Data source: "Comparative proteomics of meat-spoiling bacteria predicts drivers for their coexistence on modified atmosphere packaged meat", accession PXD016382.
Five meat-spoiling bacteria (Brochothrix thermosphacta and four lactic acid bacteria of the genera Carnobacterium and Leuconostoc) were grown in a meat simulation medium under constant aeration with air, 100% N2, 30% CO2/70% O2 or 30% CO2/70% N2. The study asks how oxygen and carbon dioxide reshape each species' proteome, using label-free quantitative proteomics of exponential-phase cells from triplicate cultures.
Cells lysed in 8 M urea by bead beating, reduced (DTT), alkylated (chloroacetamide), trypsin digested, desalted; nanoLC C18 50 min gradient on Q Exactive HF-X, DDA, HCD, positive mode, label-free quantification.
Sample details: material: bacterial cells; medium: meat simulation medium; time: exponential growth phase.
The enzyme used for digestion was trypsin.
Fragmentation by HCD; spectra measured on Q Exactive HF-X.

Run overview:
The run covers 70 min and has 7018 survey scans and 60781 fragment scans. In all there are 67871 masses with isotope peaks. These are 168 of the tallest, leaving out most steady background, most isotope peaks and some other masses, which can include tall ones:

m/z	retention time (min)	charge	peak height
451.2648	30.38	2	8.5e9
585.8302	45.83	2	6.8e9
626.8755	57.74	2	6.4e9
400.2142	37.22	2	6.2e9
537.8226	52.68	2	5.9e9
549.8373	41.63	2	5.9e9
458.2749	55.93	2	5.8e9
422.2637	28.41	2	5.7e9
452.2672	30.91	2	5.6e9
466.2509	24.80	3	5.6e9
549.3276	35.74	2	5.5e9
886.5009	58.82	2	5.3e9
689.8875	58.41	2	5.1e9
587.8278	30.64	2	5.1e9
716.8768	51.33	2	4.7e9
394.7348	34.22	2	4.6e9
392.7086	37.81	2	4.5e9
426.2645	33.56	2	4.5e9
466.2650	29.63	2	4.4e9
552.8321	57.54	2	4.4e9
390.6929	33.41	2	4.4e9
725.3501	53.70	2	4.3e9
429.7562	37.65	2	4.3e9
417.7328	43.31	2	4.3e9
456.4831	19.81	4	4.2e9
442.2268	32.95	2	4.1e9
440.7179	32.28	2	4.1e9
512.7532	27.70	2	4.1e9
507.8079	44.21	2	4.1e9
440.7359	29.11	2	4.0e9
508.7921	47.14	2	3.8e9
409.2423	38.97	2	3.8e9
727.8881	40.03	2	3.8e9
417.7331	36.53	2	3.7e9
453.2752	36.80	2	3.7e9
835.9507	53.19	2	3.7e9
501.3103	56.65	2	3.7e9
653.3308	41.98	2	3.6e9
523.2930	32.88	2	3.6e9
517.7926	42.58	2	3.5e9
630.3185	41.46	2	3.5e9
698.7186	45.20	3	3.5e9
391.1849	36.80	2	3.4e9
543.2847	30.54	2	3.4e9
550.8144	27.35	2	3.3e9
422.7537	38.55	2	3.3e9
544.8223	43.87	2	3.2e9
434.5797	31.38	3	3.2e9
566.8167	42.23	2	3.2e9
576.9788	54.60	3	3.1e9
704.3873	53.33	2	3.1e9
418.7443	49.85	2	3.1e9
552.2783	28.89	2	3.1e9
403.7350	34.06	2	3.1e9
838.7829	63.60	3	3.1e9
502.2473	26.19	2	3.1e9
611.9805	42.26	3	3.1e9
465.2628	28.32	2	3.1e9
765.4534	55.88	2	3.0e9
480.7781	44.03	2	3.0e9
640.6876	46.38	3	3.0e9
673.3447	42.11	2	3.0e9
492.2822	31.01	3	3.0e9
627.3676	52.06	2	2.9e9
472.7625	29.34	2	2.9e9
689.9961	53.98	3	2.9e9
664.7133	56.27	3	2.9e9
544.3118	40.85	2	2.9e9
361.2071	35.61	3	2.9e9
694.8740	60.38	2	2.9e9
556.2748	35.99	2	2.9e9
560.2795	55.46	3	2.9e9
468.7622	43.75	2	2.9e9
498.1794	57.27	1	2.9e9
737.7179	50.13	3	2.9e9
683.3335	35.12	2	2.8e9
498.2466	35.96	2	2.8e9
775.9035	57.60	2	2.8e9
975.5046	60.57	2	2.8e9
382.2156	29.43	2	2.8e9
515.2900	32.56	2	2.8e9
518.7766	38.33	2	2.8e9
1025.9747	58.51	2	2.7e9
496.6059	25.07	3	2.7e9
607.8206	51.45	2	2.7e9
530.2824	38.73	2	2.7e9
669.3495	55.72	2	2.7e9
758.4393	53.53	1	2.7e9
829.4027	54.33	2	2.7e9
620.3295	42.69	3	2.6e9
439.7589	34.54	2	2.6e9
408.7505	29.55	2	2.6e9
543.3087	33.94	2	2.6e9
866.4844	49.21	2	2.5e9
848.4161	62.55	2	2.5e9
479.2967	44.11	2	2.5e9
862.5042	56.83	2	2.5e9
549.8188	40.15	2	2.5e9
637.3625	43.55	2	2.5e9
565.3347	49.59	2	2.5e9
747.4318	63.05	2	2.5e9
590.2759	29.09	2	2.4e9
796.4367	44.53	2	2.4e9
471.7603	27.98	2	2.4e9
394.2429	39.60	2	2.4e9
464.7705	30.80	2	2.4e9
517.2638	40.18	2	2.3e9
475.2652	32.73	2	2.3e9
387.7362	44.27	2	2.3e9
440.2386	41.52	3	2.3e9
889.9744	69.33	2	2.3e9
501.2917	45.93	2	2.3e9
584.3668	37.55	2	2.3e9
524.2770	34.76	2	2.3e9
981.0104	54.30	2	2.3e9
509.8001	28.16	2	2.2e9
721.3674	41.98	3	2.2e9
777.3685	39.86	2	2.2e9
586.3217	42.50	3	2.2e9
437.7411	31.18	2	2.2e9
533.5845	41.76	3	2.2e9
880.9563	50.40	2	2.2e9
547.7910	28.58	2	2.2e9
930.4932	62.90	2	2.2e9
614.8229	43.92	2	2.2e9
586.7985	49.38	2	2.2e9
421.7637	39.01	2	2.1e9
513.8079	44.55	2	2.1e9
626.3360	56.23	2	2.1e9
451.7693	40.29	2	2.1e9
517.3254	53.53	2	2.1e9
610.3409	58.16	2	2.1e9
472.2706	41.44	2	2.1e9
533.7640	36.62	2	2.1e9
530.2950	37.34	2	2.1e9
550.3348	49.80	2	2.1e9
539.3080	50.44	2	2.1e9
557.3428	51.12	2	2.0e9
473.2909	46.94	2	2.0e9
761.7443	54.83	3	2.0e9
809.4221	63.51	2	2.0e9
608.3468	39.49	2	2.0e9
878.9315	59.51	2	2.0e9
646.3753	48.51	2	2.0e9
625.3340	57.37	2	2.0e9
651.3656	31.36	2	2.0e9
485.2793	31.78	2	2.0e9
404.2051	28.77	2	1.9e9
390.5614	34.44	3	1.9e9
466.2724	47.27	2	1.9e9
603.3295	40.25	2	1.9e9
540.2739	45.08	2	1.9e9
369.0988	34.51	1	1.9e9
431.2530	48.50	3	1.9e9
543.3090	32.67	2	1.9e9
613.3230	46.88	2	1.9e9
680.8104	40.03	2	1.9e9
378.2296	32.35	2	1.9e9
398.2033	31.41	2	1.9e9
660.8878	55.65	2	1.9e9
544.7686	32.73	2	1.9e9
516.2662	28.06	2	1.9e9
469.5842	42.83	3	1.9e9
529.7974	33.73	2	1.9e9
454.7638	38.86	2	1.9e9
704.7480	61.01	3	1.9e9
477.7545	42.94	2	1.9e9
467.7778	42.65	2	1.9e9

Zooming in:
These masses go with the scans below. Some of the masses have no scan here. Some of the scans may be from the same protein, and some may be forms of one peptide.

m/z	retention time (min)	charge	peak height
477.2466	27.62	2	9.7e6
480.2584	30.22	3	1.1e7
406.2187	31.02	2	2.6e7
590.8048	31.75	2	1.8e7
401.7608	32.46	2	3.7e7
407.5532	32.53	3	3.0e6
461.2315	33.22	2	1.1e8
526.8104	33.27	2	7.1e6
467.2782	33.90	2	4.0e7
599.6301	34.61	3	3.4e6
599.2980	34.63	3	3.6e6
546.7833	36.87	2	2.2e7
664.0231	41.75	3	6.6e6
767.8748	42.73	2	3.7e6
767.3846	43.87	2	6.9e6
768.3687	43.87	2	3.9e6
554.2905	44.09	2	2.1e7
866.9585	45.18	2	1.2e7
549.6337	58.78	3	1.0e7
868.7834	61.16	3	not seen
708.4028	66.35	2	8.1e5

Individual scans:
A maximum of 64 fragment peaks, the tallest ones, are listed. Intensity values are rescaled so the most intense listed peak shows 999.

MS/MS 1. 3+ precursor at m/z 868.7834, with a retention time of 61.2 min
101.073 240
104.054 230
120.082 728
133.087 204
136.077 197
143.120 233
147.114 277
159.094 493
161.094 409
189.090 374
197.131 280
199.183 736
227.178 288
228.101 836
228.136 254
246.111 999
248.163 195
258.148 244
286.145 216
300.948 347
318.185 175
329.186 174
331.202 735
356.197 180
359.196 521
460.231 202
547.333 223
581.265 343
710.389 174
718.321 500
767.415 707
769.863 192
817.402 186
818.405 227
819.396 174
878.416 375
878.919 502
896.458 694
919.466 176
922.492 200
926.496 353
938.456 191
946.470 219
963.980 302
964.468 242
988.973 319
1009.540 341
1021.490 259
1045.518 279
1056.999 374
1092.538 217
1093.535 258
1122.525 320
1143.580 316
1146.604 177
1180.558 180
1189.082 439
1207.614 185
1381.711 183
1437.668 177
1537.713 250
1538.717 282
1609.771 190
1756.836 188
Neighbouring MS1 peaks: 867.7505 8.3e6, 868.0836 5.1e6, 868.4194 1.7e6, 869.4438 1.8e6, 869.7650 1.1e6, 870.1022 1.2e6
Peak identities: nothing assigned
ID: none found

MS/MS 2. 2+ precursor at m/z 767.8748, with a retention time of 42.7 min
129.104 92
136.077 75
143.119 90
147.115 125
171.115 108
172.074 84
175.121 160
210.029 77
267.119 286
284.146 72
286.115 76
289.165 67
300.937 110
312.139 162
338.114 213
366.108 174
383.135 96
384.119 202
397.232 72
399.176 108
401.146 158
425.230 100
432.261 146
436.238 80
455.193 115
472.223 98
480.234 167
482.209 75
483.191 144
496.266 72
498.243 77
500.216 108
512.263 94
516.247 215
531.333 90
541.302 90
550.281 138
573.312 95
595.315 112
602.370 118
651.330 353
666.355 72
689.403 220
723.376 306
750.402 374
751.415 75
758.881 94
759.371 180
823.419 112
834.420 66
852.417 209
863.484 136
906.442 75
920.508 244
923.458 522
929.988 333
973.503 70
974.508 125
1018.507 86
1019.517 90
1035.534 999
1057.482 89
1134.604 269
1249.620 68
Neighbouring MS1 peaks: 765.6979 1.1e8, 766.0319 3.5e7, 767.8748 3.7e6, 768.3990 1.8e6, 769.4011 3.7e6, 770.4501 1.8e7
Peak identities:
y1	175.12
b4	286.12
y2	289.17
b5-H2O	383.14
b5-NH3	384.12
b5	401.15
y3	436.24
a6	472.22
b6-H2O	482.21
b6-NH3	483.19
b6	500.22
y9-NH3	1018.51
y9-NH3 isotope	1019.52
y9	1035.53
y10	1134.60
ID: GGNGDVNGIVTDFNR
Probability correct: 0.90
Runners-up: nothing close
Source protein: Cell shape-determining protein MreC (mreC, A0AB35FYH9) (or a close relative)

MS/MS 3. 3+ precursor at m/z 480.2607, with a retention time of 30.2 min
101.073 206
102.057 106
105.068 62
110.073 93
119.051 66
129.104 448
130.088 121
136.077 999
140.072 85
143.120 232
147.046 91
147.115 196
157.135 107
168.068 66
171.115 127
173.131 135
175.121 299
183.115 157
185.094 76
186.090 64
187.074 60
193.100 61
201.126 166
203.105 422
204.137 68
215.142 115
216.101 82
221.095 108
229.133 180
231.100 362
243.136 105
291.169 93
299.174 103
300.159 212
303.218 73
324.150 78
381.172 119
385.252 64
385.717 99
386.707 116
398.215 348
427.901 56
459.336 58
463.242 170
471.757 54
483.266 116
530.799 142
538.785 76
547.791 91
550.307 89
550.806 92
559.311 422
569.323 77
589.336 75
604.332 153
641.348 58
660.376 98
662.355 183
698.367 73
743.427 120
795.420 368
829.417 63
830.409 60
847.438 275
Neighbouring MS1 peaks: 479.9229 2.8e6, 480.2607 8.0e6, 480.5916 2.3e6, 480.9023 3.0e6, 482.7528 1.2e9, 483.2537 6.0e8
Peak identities:
immonium E	102.06
immonium H	110.07
y1	175.12
a2	203.11
b2	231.10
internal-LEG	300.16
y2	303.22
y6++	398.22
y8++	483.27
y9-H2O++	538.79
y9++	547.79
y4	569.32
y10++	604.33
y5	698.37
y6	795.42
ID: TELEGLPEHEKR via the M+1 peak
Probability correct: 0.90
Runners-up: nothing close
Source protein: Diacylglycerol kinase family protein (KII88_07830, A0AB35G0W2)

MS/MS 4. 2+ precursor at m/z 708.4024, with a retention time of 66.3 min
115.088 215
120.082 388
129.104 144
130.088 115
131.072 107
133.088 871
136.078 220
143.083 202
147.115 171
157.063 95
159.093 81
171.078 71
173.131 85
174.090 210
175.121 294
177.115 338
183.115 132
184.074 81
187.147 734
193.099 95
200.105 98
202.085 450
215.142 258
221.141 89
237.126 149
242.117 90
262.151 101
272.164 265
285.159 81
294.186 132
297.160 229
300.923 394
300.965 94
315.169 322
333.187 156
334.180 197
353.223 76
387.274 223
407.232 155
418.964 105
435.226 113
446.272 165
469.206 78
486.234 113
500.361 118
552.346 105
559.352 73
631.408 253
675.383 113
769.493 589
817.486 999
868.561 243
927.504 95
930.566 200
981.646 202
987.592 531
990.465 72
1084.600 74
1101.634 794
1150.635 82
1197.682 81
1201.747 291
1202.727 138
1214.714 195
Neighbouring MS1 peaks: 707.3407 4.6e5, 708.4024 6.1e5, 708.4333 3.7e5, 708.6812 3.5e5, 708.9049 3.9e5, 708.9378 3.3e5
Peak identities:
immonium W	159.09
a2	174.09
y1	175.12
b2-H2O	184.07
b2	202.09
internal-LNG	285.16
b3-H2O	297.16
b3	315.17
y3	387.27
b5-NH3	469.21
b5	486.23
y4	500.36
y5	631.41
y6	817.49
y7	930.57
y8	987.59
y9-NH3	1084.60
y9	1101.63
y10-NH3	1197.68
y10	1214.71
ID: NSLNGIWMILVR
Probability correct: 0.99
Runners-up: nothing close
Source protein: Diacylglycerol kinase family protein (KII88_07830, A0AB35G0W2)

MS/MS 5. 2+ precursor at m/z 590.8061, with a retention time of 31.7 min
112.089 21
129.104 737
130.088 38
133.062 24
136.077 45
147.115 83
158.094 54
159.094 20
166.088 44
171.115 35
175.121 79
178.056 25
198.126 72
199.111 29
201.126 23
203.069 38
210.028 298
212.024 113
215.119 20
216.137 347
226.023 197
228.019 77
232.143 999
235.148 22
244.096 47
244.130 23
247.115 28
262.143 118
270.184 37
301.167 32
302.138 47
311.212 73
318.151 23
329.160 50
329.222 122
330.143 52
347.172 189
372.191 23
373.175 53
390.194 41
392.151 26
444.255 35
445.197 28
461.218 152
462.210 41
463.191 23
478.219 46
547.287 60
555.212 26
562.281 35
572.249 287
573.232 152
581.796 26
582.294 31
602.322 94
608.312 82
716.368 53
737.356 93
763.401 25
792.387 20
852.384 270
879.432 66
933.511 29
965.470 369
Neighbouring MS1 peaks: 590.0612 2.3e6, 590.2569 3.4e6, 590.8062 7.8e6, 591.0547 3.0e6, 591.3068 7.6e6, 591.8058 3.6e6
Peak identities:
y1-H2O	129.10
y1-NH3	130.09
y1	147.12
b2-H2O	198.13
b2-NH3	199.11
b2	216.14
y2-H2O	244.13
y2	262.14
b3-H2O	311.21
b3	329.22
y3-H2O	372.19
y3-NH3	373.18
internal-DEF	392.15
b4	444.26
internal-DEFA	463.19
y9++	547.29
parent-H2O++	581.80
parent-NH3++	582.29
y5	608.31
y6	737.36
y7	852.38
y8	965.47
ID: SKIDEFAQDK
Probability correct: 0.99
Runners-up: nothing close
Source protein: Cell shape-determining protein MreC (mreC, A0AB35FYH9)

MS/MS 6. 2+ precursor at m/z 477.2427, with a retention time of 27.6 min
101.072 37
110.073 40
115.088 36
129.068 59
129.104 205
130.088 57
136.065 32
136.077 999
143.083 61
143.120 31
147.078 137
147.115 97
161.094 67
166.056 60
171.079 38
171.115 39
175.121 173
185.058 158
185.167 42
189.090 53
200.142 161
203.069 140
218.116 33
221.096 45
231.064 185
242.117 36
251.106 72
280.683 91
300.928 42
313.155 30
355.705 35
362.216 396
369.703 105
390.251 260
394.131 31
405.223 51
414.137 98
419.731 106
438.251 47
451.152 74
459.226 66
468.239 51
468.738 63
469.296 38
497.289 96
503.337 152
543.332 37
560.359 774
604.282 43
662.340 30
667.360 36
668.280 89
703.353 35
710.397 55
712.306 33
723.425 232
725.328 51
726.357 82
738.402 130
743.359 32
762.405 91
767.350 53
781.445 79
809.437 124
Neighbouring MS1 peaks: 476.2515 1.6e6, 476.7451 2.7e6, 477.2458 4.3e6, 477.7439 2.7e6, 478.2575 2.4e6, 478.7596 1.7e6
Peak identities:
immonium Y	136.08
internal-GL-CO	143.12
internal-GL	171.12
y1	175.12
a2	203.07
internal-YG	221.10
b2	231.06
y5++	280.68
y6++	362.22
y3	390.25
b3	394.13
y7++	419.73
b4	451.15
parent-H2O++	468.24
y4	503.34
y5-NH3	543.33
y5	560.36
y6	723.43
ID: DDYGLSKR
Probability correct: 0.99
Runners-up: nothing close
Source protein: Cell shape-determining protein MreC (mreC, A0AB35FYH9)

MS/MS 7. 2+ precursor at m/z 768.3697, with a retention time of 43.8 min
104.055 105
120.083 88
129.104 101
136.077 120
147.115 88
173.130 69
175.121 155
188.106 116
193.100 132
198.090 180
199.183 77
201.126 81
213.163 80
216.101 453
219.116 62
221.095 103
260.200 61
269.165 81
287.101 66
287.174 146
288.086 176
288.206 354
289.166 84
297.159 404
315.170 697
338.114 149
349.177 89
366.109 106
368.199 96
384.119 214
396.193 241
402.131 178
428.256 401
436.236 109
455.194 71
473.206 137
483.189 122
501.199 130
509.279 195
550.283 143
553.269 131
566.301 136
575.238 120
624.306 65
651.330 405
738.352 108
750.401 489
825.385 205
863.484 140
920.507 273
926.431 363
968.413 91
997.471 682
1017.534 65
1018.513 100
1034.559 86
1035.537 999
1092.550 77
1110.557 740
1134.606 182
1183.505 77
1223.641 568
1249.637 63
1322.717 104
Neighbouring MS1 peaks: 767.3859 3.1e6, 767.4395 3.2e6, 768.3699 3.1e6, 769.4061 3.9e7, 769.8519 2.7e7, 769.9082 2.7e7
Compared with scan 2, the neutral mass is about 0.99 Da heavier. The peaks in common include scan 2's y1, y2, y3, y9 and y10. Shifted by that mass: scan 2's b4 to 287.10, b5 to 402.13, b6 to 501.20.
Peak identities:
immonium F	120.08
y1	175.12
b4	287.10
internal-N[Deamidated]GD	288.09
y2	289.17
b5-H2O	384.12
b5	402.13
y3	436.24
a6	473.21
b6-H2O	483.19
b6	501.20
y9-H2O	1017.53
y9-NH3	1018.51
y9	1035.54
y10	1134.61
y11	1249.64
ID: GGN[Deamidated]GDVNGIVTDFNR
Probability correct: 0.85
Runners-up: nothing close
Source protein: Cell shape-determining protein MreC (mreC, A0AB35FYH9) (or a close relative)

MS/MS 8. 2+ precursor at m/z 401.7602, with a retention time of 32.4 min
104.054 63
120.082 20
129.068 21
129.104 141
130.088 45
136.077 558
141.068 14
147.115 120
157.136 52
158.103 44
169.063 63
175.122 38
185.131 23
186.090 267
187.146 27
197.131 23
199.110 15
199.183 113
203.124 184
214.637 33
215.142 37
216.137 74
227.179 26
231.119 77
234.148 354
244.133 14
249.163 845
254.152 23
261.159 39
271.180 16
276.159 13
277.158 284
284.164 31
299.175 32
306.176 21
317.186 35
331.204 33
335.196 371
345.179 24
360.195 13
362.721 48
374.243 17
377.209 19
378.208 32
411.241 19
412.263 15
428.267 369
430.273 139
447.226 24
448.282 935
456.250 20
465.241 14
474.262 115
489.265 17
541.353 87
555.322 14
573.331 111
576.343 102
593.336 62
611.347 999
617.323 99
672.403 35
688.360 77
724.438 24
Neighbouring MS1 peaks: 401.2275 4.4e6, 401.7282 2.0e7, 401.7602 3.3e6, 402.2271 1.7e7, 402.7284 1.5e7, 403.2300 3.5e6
Peak identities:
y1-NH3	130.09
y1	147.12
a2	199.18
y2-H2O	216.14
b2	227.18
y2	234.15
y6	576.34
y7-NH3	672.40
ID: LLTAVASK
Probability correct: 0.85
Runners-up: nothing close
Source protein: ABC transporter substrate-binding protein (BTBSAS_30005, A0A1D2K3Y3, Brochothrix thermosphacta)

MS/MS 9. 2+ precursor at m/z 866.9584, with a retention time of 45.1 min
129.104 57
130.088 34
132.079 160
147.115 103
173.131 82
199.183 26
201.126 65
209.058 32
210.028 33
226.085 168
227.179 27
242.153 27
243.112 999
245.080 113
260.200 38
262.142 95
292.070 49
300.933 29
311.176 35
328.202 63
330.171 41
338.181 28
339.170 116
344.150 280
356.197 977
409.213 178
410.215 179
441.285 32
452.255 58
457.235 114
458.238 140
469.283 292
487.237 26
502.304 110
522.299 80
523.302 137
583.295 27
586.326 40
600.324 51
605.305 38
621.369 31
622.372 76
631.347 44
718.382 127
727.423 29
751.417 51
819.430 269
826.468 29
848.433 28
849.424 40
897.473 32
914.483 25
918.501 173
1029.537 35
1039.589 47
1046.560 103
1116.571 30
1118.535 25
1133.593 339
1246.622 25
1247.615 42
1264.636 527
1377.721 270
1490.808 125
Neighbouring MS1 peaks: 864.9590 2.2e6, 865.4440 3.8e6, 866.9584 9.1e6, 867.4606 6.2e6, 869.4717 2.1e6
Peak identities:
y1-H2O	129.10
y1-NH3	130.09
y1	147.12
internal-VT-CO	173.13
internal-LI-CO	199.18
internal-VT	201.13
b2-NH3	226.09
internal-LI	227.18
internal-QL	242.15
b2	243.11
y2	260.20
a3	328.20
b3-NH3	339.17
b3	356.20
y7++	410.22
a4	441.29
b4-NH3	452.26
b4	469.28
y4	502.30
b5-NH3	583.30
b5	600.32
y5	631.35
y6	718.38
y7	819.43
b8	914.48
y8	918.50
y9-NH3	1029.54
y9	1046.56
y10-NH3	1116.57
y10	1133.59
y11-H2O	1246.62
y11-NH3	1247.62
y11	1264.64
y12	1377.72
y13	1490.81
ID: NQLIMSQVTSENQIK
Probability correct: 0.99
Runners-up: nothing close
Source protein: Cell shape-determining protein MreC (mreC, A0AB35FYH9)

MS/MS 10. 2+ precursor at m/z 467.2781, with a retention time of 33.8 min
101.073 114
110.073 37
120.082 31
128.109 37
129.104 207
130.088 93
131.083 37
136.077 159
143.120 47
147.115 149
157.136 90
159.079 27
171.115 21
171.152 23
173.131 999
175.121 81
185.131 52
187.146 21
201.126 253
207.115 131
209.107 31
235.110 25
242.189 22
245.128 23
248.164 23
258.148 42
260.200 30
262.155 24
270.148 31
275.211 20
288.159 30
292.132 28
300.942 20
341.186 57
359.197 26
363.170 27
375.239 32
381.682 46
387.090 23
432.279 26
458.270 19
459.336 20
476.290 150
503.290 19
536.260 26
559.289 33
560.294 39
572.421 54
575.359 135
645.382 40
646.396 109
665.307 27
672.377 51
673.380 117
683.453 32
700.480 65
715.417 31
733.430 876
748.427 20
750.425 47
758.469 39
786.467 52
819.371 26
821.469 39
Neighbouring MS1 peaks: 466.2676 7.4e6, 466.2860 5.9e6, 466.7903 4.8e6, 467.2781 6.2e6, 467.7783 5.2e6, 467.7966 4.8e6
Peak identities:
internal-SA-CO	131.08
internal-AV-CO	143.12
internal-SA	159.08
internal-AV	171.12
a2	173.13
y1	175.12
b2	201.13
y2-NH3	245.13
internal-VSA	258.15
y2	262.16
b3-H2O	270.15
b3	288.16
b4-H2O	341.19
b4	359.20
y3	375.24
b5	458.27
y4	476.29
y5	575.36
y6	646.40
y7-H2O	715.42
y7	733.43
ID: TVSAVTISR
Probability correct: 0.99
Runners-up: nothing close
Source protein: Cell shape-determining protein MreC (mreC, A0AB35FYH9)

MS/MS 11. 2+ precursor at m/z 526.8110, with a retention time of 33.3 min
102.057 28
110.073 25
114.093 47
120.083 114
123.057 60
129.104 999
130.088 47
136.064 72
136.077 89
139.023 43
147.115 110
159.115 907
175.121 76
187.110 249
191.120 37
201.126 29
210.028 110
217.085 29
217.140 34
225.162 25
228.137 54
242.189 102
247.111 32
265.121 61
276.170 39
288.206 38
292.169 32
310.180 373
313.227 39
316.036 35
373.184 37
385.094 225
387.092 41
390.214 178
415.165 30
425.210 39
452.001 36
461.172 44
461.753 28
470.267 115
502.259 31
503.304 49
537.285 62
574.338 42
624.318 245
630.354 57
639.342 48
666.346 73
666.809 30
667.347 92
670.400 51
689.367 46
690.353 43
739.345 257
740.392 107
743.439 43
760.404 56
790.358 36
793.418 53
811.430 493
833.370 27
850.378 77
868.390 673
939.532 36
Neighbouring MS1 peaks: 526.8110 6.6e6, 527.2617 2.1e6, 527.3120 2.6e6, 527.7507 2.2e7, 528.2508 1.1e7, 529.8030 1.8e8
Peak identities:
y1-H2O	129.10
y1-NH3	130.09
immonium Y	136.08
y1	147.12
b2-NH3	225.16
b2	242.19
y2-H2O	292.17
y2	310.18
b3	313.23
y3	425.21
y8-NH3++	461.75
y8++	470.27
y5	639.34
y6	740.39
b7	743.44
y7-H2O	793.42
y7	811.43
y8	939.53
ID: LKATLTDYK
Probability correct: 0.99
Runners-up: nothing close
Source protein: Cell shape-determining protein MreC (mreC, A0AB35FYH9)
Likely also present: SVEDSFNTR (2+), giving y1 175.12, b2 187.11, y2 276.17, y3 390.21, y4 537.29, y5 624.32, y6 739.35, y7 868.39

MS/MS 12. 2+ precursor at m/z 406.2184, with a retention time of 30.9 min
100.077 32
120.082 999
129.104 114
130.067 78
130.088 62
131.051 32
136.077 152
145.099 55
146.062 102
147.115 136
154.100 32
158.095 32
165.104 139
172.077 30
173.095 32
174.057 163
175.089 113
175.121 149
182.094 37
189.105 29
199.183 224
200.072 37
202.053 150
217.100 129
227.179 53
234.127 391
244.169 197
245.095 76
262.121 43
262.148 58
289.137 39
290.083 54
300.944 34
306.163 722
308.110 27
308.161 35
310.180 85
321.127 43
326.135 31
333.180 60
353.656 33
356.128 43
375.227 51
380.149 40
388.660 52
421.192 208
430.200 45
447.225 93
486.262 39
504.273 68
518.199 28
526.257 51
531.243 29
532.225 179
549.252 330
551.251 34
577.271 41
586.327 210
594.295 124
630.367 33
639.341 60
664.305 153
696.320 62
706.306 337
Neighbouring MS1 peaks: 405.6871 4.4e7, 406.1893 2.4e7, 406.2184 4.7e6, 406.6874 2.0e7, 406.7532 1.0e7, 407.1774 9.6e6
Against scan 11, the neutral mass is about 241.19 Da lighter. Recurring here: that scan's y1, y2 and y5.
Peak identities:
y1-H2O	129.10
y1-NH3	130.09
immonium Y	136.08
a2	145.10
y1	147.12
b2	173.10
y2	310.18
y4	526.26
y5	639.34
ID: ATLTDYK
Probability correct: 0.90
Runners-up: nothing close
Source protein: Cell shape-determining protein MreC (mreC, A0AB35FYH9)

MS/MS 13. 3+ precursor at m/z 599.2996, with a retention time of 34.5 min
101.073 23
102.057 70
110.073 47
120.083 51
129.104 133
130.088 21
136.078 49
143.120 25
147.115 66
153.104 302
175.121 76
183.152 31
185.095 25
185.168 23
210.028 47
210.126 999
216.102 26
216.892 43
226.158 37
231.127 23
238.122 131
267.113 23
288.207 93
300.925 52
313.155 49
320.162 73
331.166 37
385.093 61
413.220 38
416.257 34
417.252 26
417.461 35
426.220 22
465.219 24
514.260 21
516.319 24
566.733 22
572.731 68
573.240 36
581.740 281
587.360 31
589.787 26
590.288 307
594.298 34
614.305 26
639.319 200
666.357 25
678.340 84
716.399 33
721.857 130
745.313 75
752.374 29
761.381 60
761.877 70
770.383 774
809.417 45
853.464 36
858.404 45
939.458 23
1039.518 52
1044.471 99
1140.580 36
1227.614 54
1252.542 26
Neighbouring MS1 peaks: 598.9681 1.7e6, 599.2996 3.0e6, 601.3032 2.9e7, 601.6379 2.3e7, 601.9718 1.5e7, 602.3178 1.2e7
Peak identities:
immonium E	102.06
immonium H	110.07
y1-H2O	129.10
y1-NH3	130.09
y1	147.12
y5++	320.16
y3	413.22
y5	639.32
b6	745.31
y7	809.42
b7	858.40
b9	1044.47
ID: DNERTELEGLPEHEK
Probability correct: 0.80
Runners-up: nothing close
Source protein: Diacylglycerol kinase family protein (KII88_07830, A0AB35G0W2), if the peptide is right

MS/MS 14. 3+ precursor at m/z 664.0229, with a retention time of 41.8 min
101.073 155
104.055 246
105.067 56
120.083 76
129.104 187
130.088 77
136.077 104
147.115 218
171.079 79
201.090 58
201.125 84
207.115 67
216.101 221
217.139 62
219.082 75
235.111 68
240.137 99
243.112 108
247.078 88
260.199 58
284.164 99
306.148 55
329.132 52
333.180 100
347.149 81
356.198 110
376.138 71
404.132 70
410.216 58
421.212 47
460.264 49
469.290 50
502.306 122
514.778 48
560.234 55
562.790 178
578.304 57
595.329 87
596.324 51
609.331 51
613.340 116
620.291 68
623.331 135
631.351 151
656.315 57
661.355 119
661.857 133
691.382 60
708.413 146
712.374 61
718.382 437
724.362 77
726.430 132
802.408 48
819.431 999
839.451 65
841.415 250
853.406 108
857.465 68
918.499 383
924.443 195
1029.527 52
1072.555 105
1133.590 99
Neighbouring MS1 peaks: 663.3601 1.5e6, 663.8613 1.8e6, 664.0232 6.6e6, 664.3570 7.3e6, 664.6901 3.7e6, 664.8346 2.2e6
Against scan 9, this peptide measures about 257.14 Da heavier. Shared peaks include scan 9's y2, y4, y5, y6, y7, y7++, y8 and y10. Shifted by that mass: scan 9's b3 to 613.34 (b5 here), b4 to 726.43 (b6 here), b5 to 857.47 (b7 here).
Peak identities:
immonium Q	101.07
immonium M	104.06
y1-H2O	129.10
y1-NH3	130.09
y1	147.12
internal-VT	201.13
internal-SQ	216.10
internal-MS	219.08
b2-H2O	240.14
internal-NQ	243.11
y2	260.20
internal-NQL	356.20
y7++	410.22
y4	502.31
y9-H2O++	514.78
y15+++	578.30
b5-H2O	595.33
b5	613.34
y5	631.35
b6-H2O	708.41
y6	718.38
b6	726.43
y7-NH3	802.41
y7	819.43
b7-H2O	839.45
b7	857.47
y8	918.50
y9-NH3	1029.53
b9	1072.56
y10	1133.59
ID: EKNQLIMSQVTSENQIK
Probability correct: 0.99
Runners-up: nothing close
Source protein: Cell shape-determining protein MreC (mreC, A0AB35FYH9)

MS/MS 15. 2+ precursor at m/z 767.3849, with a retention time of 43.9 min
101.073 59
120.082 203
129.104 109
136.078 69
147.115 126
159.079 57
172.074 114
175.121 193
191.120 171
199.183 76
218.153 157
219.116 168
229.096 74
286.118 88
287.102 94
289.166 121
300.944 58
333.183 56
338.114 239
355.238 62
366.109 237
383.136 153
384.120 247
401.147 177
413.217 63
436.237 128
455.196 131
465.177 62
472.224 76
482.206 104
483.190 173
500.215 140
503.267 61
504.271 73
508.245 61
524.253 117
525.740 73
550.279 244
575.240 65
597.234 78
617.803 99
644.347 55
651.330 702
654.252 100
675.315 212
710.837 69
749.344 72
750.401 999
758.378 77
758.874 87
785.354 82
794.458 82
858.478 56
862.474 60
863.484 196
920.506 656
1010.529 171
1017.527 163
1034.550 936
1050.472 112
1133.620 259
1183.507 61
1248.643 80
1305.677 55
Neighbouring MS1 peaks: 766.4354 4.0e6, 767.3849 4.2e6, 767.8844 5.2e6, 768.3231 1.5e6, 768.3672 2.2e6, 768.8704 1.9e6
Peak identities:
immonium F	120.08
internal-GN	172.07
y1	175.12
b3	229.10
b4	286.12
internal-NGD	287.10
y2	289.17
b5-H2O	383.14
b5-NH3	384.12
b5	401.15
y3	436.24
a6	472.22
b6-H2O	482.21
b6-NH3	483.19
b6	500.22
y4	550.28
b7-NH3	597.23
y5	651.33
b8-NH3	654.25
y6	750.40
parent-H2O++	758.38
parent-NH3++	758.87
y7	863.48
y8	920.51
y9-NH3	1017.53
y9	1034.55
y10	1133.62
y11	1248.64
y12	1305.68
ID: GGNGDVNGIVTNFNR
Probability correct: 0.99
Runners-up: nothing close
Source protein: Cell shape-determining protein MreC (mreC, A0AB35FYH9)

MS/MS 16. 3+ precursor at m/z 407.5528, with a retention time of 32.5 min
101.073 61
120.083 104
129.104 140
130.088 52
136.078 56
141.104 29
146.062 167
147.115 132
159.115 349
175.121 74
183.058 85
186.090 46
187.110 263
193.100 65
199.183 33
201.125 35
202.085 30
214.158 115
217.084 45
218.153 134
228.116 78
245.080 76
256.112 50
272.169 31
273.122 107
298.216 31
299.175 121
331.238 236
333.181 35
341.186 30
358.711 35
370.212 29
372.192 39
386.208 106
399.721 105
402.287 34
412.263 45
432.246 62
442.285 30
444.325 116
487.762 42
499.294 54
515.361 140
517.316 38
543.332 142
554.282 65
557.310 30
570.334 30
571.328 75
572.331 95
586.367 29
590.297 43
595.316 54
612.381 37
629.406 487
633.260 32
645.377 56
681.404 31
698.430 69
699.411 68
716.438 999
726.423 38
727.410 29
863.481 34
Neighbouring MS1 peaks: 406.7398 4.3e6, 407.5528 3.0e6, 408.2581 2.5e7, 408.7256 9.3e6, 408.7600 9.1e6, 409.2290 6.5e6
Peak identities:
immonium Q	101.07
immonium F	120.08
y1	175.12
a2	201.13
y6++	358.71
y3	402.29
y7++	432.25
y8-H2O++	487.76
y4	517.32
y9++	554.28
y5	645.38
y7	863.48
ID: IDEFAQDKVR
Probability correct: 0.90
Runners-up: nothing close
Source protein: Cell shape-determining protein MreC (mreC, A0AB35FYH9)
Likely also present: VSNAILAK (2+), giving y1 147.12, b2 187.11, y2 218.15, y3 331.24, b4 372.19, y4 444.33, y5 515.36, y6 629.41, y7 716.44

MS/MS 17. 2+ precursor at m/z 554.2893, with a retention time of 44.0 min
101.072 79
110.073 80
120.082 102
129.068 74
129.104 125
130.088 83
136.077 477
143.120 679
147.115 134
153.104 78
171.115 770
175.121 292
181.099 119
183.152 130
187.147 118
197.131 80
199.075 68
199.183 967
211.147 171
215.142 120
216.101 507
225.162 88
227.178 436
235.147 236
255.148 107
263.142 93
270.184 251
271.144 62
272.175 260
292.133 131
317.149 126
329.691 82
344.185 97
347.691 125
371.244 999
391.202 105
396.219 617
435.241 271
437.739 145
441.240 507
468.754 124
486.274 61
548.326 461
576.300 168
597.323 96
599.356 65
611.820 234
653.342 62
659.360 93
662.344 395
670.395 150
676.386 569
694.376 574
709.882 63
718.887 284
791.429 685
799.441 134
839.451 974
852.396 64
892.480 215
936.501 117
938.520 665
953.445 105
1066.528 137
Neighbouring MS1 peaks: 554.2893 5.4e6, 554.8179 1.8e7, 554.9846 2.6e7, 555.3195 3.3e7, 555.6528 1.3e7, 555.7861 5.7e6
Peak identities:
immonium Q	101.07
immonium F	120.08
y1	175.12
b2-NH3	199.08
b2	216.10
b3	317.15
y5++	347.69
y6++	396.22
y7-H2O++	437.74
y4	597.32
y5	694.38
y6	791.43
y7	892.48
ID: TNTPPFFQR
Probability correct: 0.99
Runners-up: nothing close
Source protein: Cell shape-determining protein MreC (mreC, A0AB35FYH9)
Likely also present: AVVYQIYPR (2+), giving b2 171.12, b3 270.18, y2 272.18, y3 435.24, y4 548.33, y5 676.39, y6 839.45, y7 938.52

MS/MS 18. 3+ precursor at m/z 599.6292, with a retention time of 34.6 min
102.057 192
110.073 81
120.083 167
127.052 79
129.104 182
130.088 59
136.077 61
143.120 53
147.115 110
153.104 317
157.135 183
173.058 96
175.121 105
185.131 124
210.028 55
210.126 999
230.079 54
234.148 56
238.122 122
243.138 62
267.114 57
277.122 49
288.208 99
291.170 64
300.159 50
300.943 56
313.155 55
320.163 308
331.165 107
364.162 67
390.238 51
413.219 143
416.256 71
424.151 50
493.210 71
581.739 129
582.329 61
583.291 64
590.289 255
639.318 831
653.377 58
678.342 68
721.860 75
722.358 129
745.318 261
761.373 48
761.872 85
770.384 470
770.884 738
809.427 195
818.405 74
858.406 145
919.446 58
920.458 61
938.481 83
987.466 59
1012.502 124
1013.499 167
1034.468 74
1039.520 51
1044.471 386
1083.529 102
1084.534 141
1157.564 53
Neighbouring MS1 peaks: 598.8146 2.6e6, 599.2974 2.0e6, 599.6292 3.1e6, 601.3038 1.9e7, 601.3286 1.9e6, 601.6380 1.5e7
Peak identities:
immonium E	102.06
immonium H	110.07
y1-H2O	129.10
y1-NH3	130.09
y1	147.12
b2	230.08
internal-LEG	300.16
y5++	320.16
b6-H2O++	364.16
y3	413.22
internal-PEHE	493.21
y5	639.32
b6	745.32
y7	809.43
b7	858.41
y8-H2O	920.46
b9	1044.47
b10	1157.56
ID: DNERTELEGLPEHEK via the M+1 peak
Probability correct: 0.99
Runners-up: nothing close
Source protein: Diacylglycerol kinase family protein (KII88_07830, A0AB35G0W2)

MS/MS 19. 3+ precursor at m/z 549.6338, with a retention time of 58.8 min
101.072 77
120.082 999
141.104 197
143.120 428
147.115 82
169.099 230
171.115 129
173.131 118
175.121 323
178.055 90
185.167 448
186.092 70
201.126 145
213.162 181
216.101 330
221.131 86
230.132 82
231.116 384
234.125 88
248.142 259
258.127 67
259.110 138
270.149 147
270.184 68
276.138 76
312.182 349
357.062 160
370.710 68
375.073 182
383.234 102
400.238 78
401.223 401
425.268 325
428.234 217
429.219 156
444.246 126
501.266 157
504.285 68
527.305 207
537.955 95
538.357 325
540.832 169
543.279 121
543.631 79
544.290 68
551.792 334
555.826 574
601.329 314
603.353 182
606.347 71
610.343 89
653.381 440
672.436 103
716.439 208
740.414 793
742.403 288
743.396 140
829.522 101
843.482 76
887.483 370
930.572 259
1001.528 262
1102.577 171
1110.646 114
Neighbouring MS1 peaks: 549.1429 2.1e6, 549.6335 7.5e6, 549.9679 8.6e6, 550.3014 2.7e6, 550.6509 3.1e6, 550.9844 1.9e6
Peak identities:
a1	101.07
immonium F	120.08
internal-GI-CO	143.12
internal-GI	171.12
internal-VT-CO	173.13
y1	175.12
internal-IV-CO	185.17
internal-VT	201.13
internal-IV	213.16
internal-TN	216.10
a2	248.14
b2-H2O	258.13
b2-NH3	259.11
internal-GIV	270.18
b2	276.14
y2	312.18
y6++	370.71
y3	425.27
b4-H2O	428.23
b4-NH3	429.22
y7++	444.25
y8++	501.27
b5-H2O	527.31
y4	538.36
y9-NH3++	543.28
parent-H2O+++	543.63
y9++	551.79
y10++	601.33
y5	653.38
y6	740.41
b7-H2O	742.40
y7	887.48
y8	1001.53
y9	1102.58
ID: QFGIVTNFSDLLHR
Probability correct: 0.99
Runners-up: nothing close
Source protein: Diacylglycerol kinase family protein (KII88_07830, A0AB35G0W2)

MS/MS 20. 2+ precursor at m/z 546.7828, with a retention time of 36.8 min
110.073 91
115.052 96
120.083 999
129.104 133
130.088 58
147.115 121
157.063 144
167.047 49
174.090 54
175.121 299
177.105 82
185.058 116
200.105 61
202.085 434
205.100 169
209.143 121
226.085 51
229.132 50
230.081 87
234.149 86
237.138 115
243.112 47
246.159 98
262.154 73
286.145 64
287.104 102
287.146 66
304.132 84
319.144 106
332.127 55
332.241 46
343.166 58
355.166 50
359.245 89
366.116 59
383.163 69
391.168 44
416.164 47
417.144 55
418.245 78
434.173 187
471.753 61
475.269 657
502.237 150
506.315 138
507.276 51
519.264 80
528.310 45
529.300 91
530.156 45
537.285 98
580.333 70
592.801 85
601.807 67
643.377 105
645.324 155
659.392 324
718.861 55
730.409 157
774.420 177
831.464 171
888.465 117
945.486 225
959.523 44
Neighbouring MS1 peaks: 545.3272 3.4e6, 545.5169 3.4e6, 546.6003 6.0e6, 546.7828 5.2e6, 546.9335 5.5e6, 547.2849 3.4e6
Peak identities:
internal-GG	115.05
immonium F	120.08
y1	175.12
a2	177.11
internal-ND-CO	202.09
b2	205.10
y5-H2O++	229.13
internal-ND	230.08
y2	262.15
internal-GND	287.10
b3	319.14
internal-NDL	343.17
b4-H2O	416.16
b4-NH3	417.14
y4	418.25
b4	434.17
y5	475.27
y7	659.39
y8	774.42
y9	888.47
y10	945.49
ID: FGNDLAGGVSR
Probability correct: 0.99
Runners-up: nothing close
Source protein: Cell shape-determining protein MreC (mreC, A0AB35FYH9)

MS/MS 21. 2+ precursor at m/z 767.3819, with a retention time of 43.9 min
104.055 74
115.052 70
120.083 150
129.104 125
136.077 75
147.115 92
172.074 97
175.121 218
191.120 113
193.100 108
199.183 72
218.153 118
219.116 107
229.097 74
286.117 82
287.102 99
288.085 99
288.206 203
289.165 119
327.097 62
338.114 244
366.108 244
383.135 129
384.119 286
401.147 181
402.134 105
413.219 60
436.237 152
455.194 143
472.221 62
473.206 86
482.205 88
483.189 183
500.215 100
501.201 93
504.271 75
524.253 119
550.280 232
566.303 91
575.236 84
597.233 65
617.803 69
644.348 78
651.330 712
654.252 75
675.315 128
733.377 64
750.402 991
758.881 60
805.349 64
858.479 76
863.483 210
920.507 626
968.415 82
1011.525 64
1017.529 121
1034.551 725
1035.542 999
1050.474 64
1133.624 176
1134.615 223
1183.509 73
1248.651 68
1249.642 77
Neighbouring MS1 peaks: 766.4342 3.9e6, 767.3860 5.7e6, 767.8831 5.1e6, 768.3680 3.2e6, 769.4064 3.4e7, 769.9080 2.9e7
Same precursor as scan 15 and at about the same time. Shared peaks include scan 15's y4, y5, y6, y7, y8, y9, y10 and y11.
Peak identities:
b2	115.05
immonium F	120.08
internal-GN	172.07
y1	175.12
b3	229.10
b4	286.12
internal-NGD	287.10
y2	289.17
b5-H2O	383.14
b5-NH3	384.12
b5	401.15
y3	436.24
a6	472.22
b6-H2O	482.21
b6-NH3	483.19
b6	500.22
y4	550.28
b7-NH3	597.23
y5	651.33
b8-NH3	654.25
y6-NH3	733.38
y6	750.40
y7	863.48
y8	920.51
y9-NH3	1017.53
y9	1034.55
y10	1133.62
y11	1248.65
ID: GGNGDVNGIVTNFNR
Probability correct: 0.99
Runners-up: nothing close
Source protein: Cell shape-determining protein MreC (mreC, A0AB35FYH9)

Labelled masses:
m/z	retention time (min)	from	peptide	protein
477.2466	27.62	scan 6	DDYGLSKR	mreC
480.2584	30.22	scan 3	TELEGLPEHEKR via the M+1 peak	Diacylglycerol kinase family protein (A0AB35G0W2)
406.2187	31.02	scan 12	ATLTDYK	mreC
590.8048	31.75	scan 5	SKIDEFAQDK	mreC
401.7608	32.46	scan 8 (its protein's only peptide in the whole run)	LLTAVASK	ABC transporter substrate-binding protein (A0A1D2K3Y3) (rests on one peptide)
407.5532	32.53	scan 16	IDEFAQDKVR	mreC
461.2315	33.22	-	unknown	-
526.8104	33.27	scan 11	LKATLTDYK	mreC
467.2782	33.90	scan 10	TVSAVTISR	mreC
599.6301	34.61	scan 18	DNERTELEGLPEHEK via the M+1 peak	Diacylglycerol kinase family protein (A0AB35G0W2)
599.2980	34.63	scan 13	DNERTELEGLPEHEK (uncertain)	Diacylglycerol kinase family protein (A0AB35G0W2), if the peptide is right
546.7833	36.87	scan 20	FGNDLAGGVSR	mreC
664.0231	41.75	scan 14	EKNQLIMSQVTSENQIK	mreC
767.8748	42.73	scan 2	GGNGDVNGIVTDFNR	mreC (or a close relative)
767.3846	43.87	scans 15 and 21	GGNGDVNGIVTNFNR	mreC
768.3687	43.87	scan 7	GGN[Deamidated]GDVNGIVTDFNR	mreC (or a close relative)
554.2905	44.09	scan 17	TNTPPFFQR	mreC
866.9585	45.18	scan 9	NQLIMSQVTSENQIK	mreC
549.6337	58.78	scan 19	QFGIVTNFSDLLHR	Diacylglycerol kinase family protein (A0AB35G0W2)
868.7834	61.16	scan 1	unknown	-
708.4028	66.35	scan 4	NSLNGIWMILVR	Diacylglycerol kinase family protein (A0AB35G0W2)

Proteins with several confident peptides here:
- Scans 2, 5, 6, 7, 9, 10, 11, 12, 14, 15, 16, 17, 20 and 21: 12 peptides of Cell shape-determining protein MreC (mreC, A0AB35FYH9). These scans cover residues 34-53, 84-95, 112-129, 193-224 and 253-260 of its 285 residues. 1 of the peptides could also come from a close relative.
- Scans 3, 4, 18 and 19: 4 peptides of Diacylglycerol kinase family protein (KII88_07830, A0AB35G0W2). These scans cover residues 5-20, 34-45 and 142-155 of its 157 residues. Scan 13 may belong here too.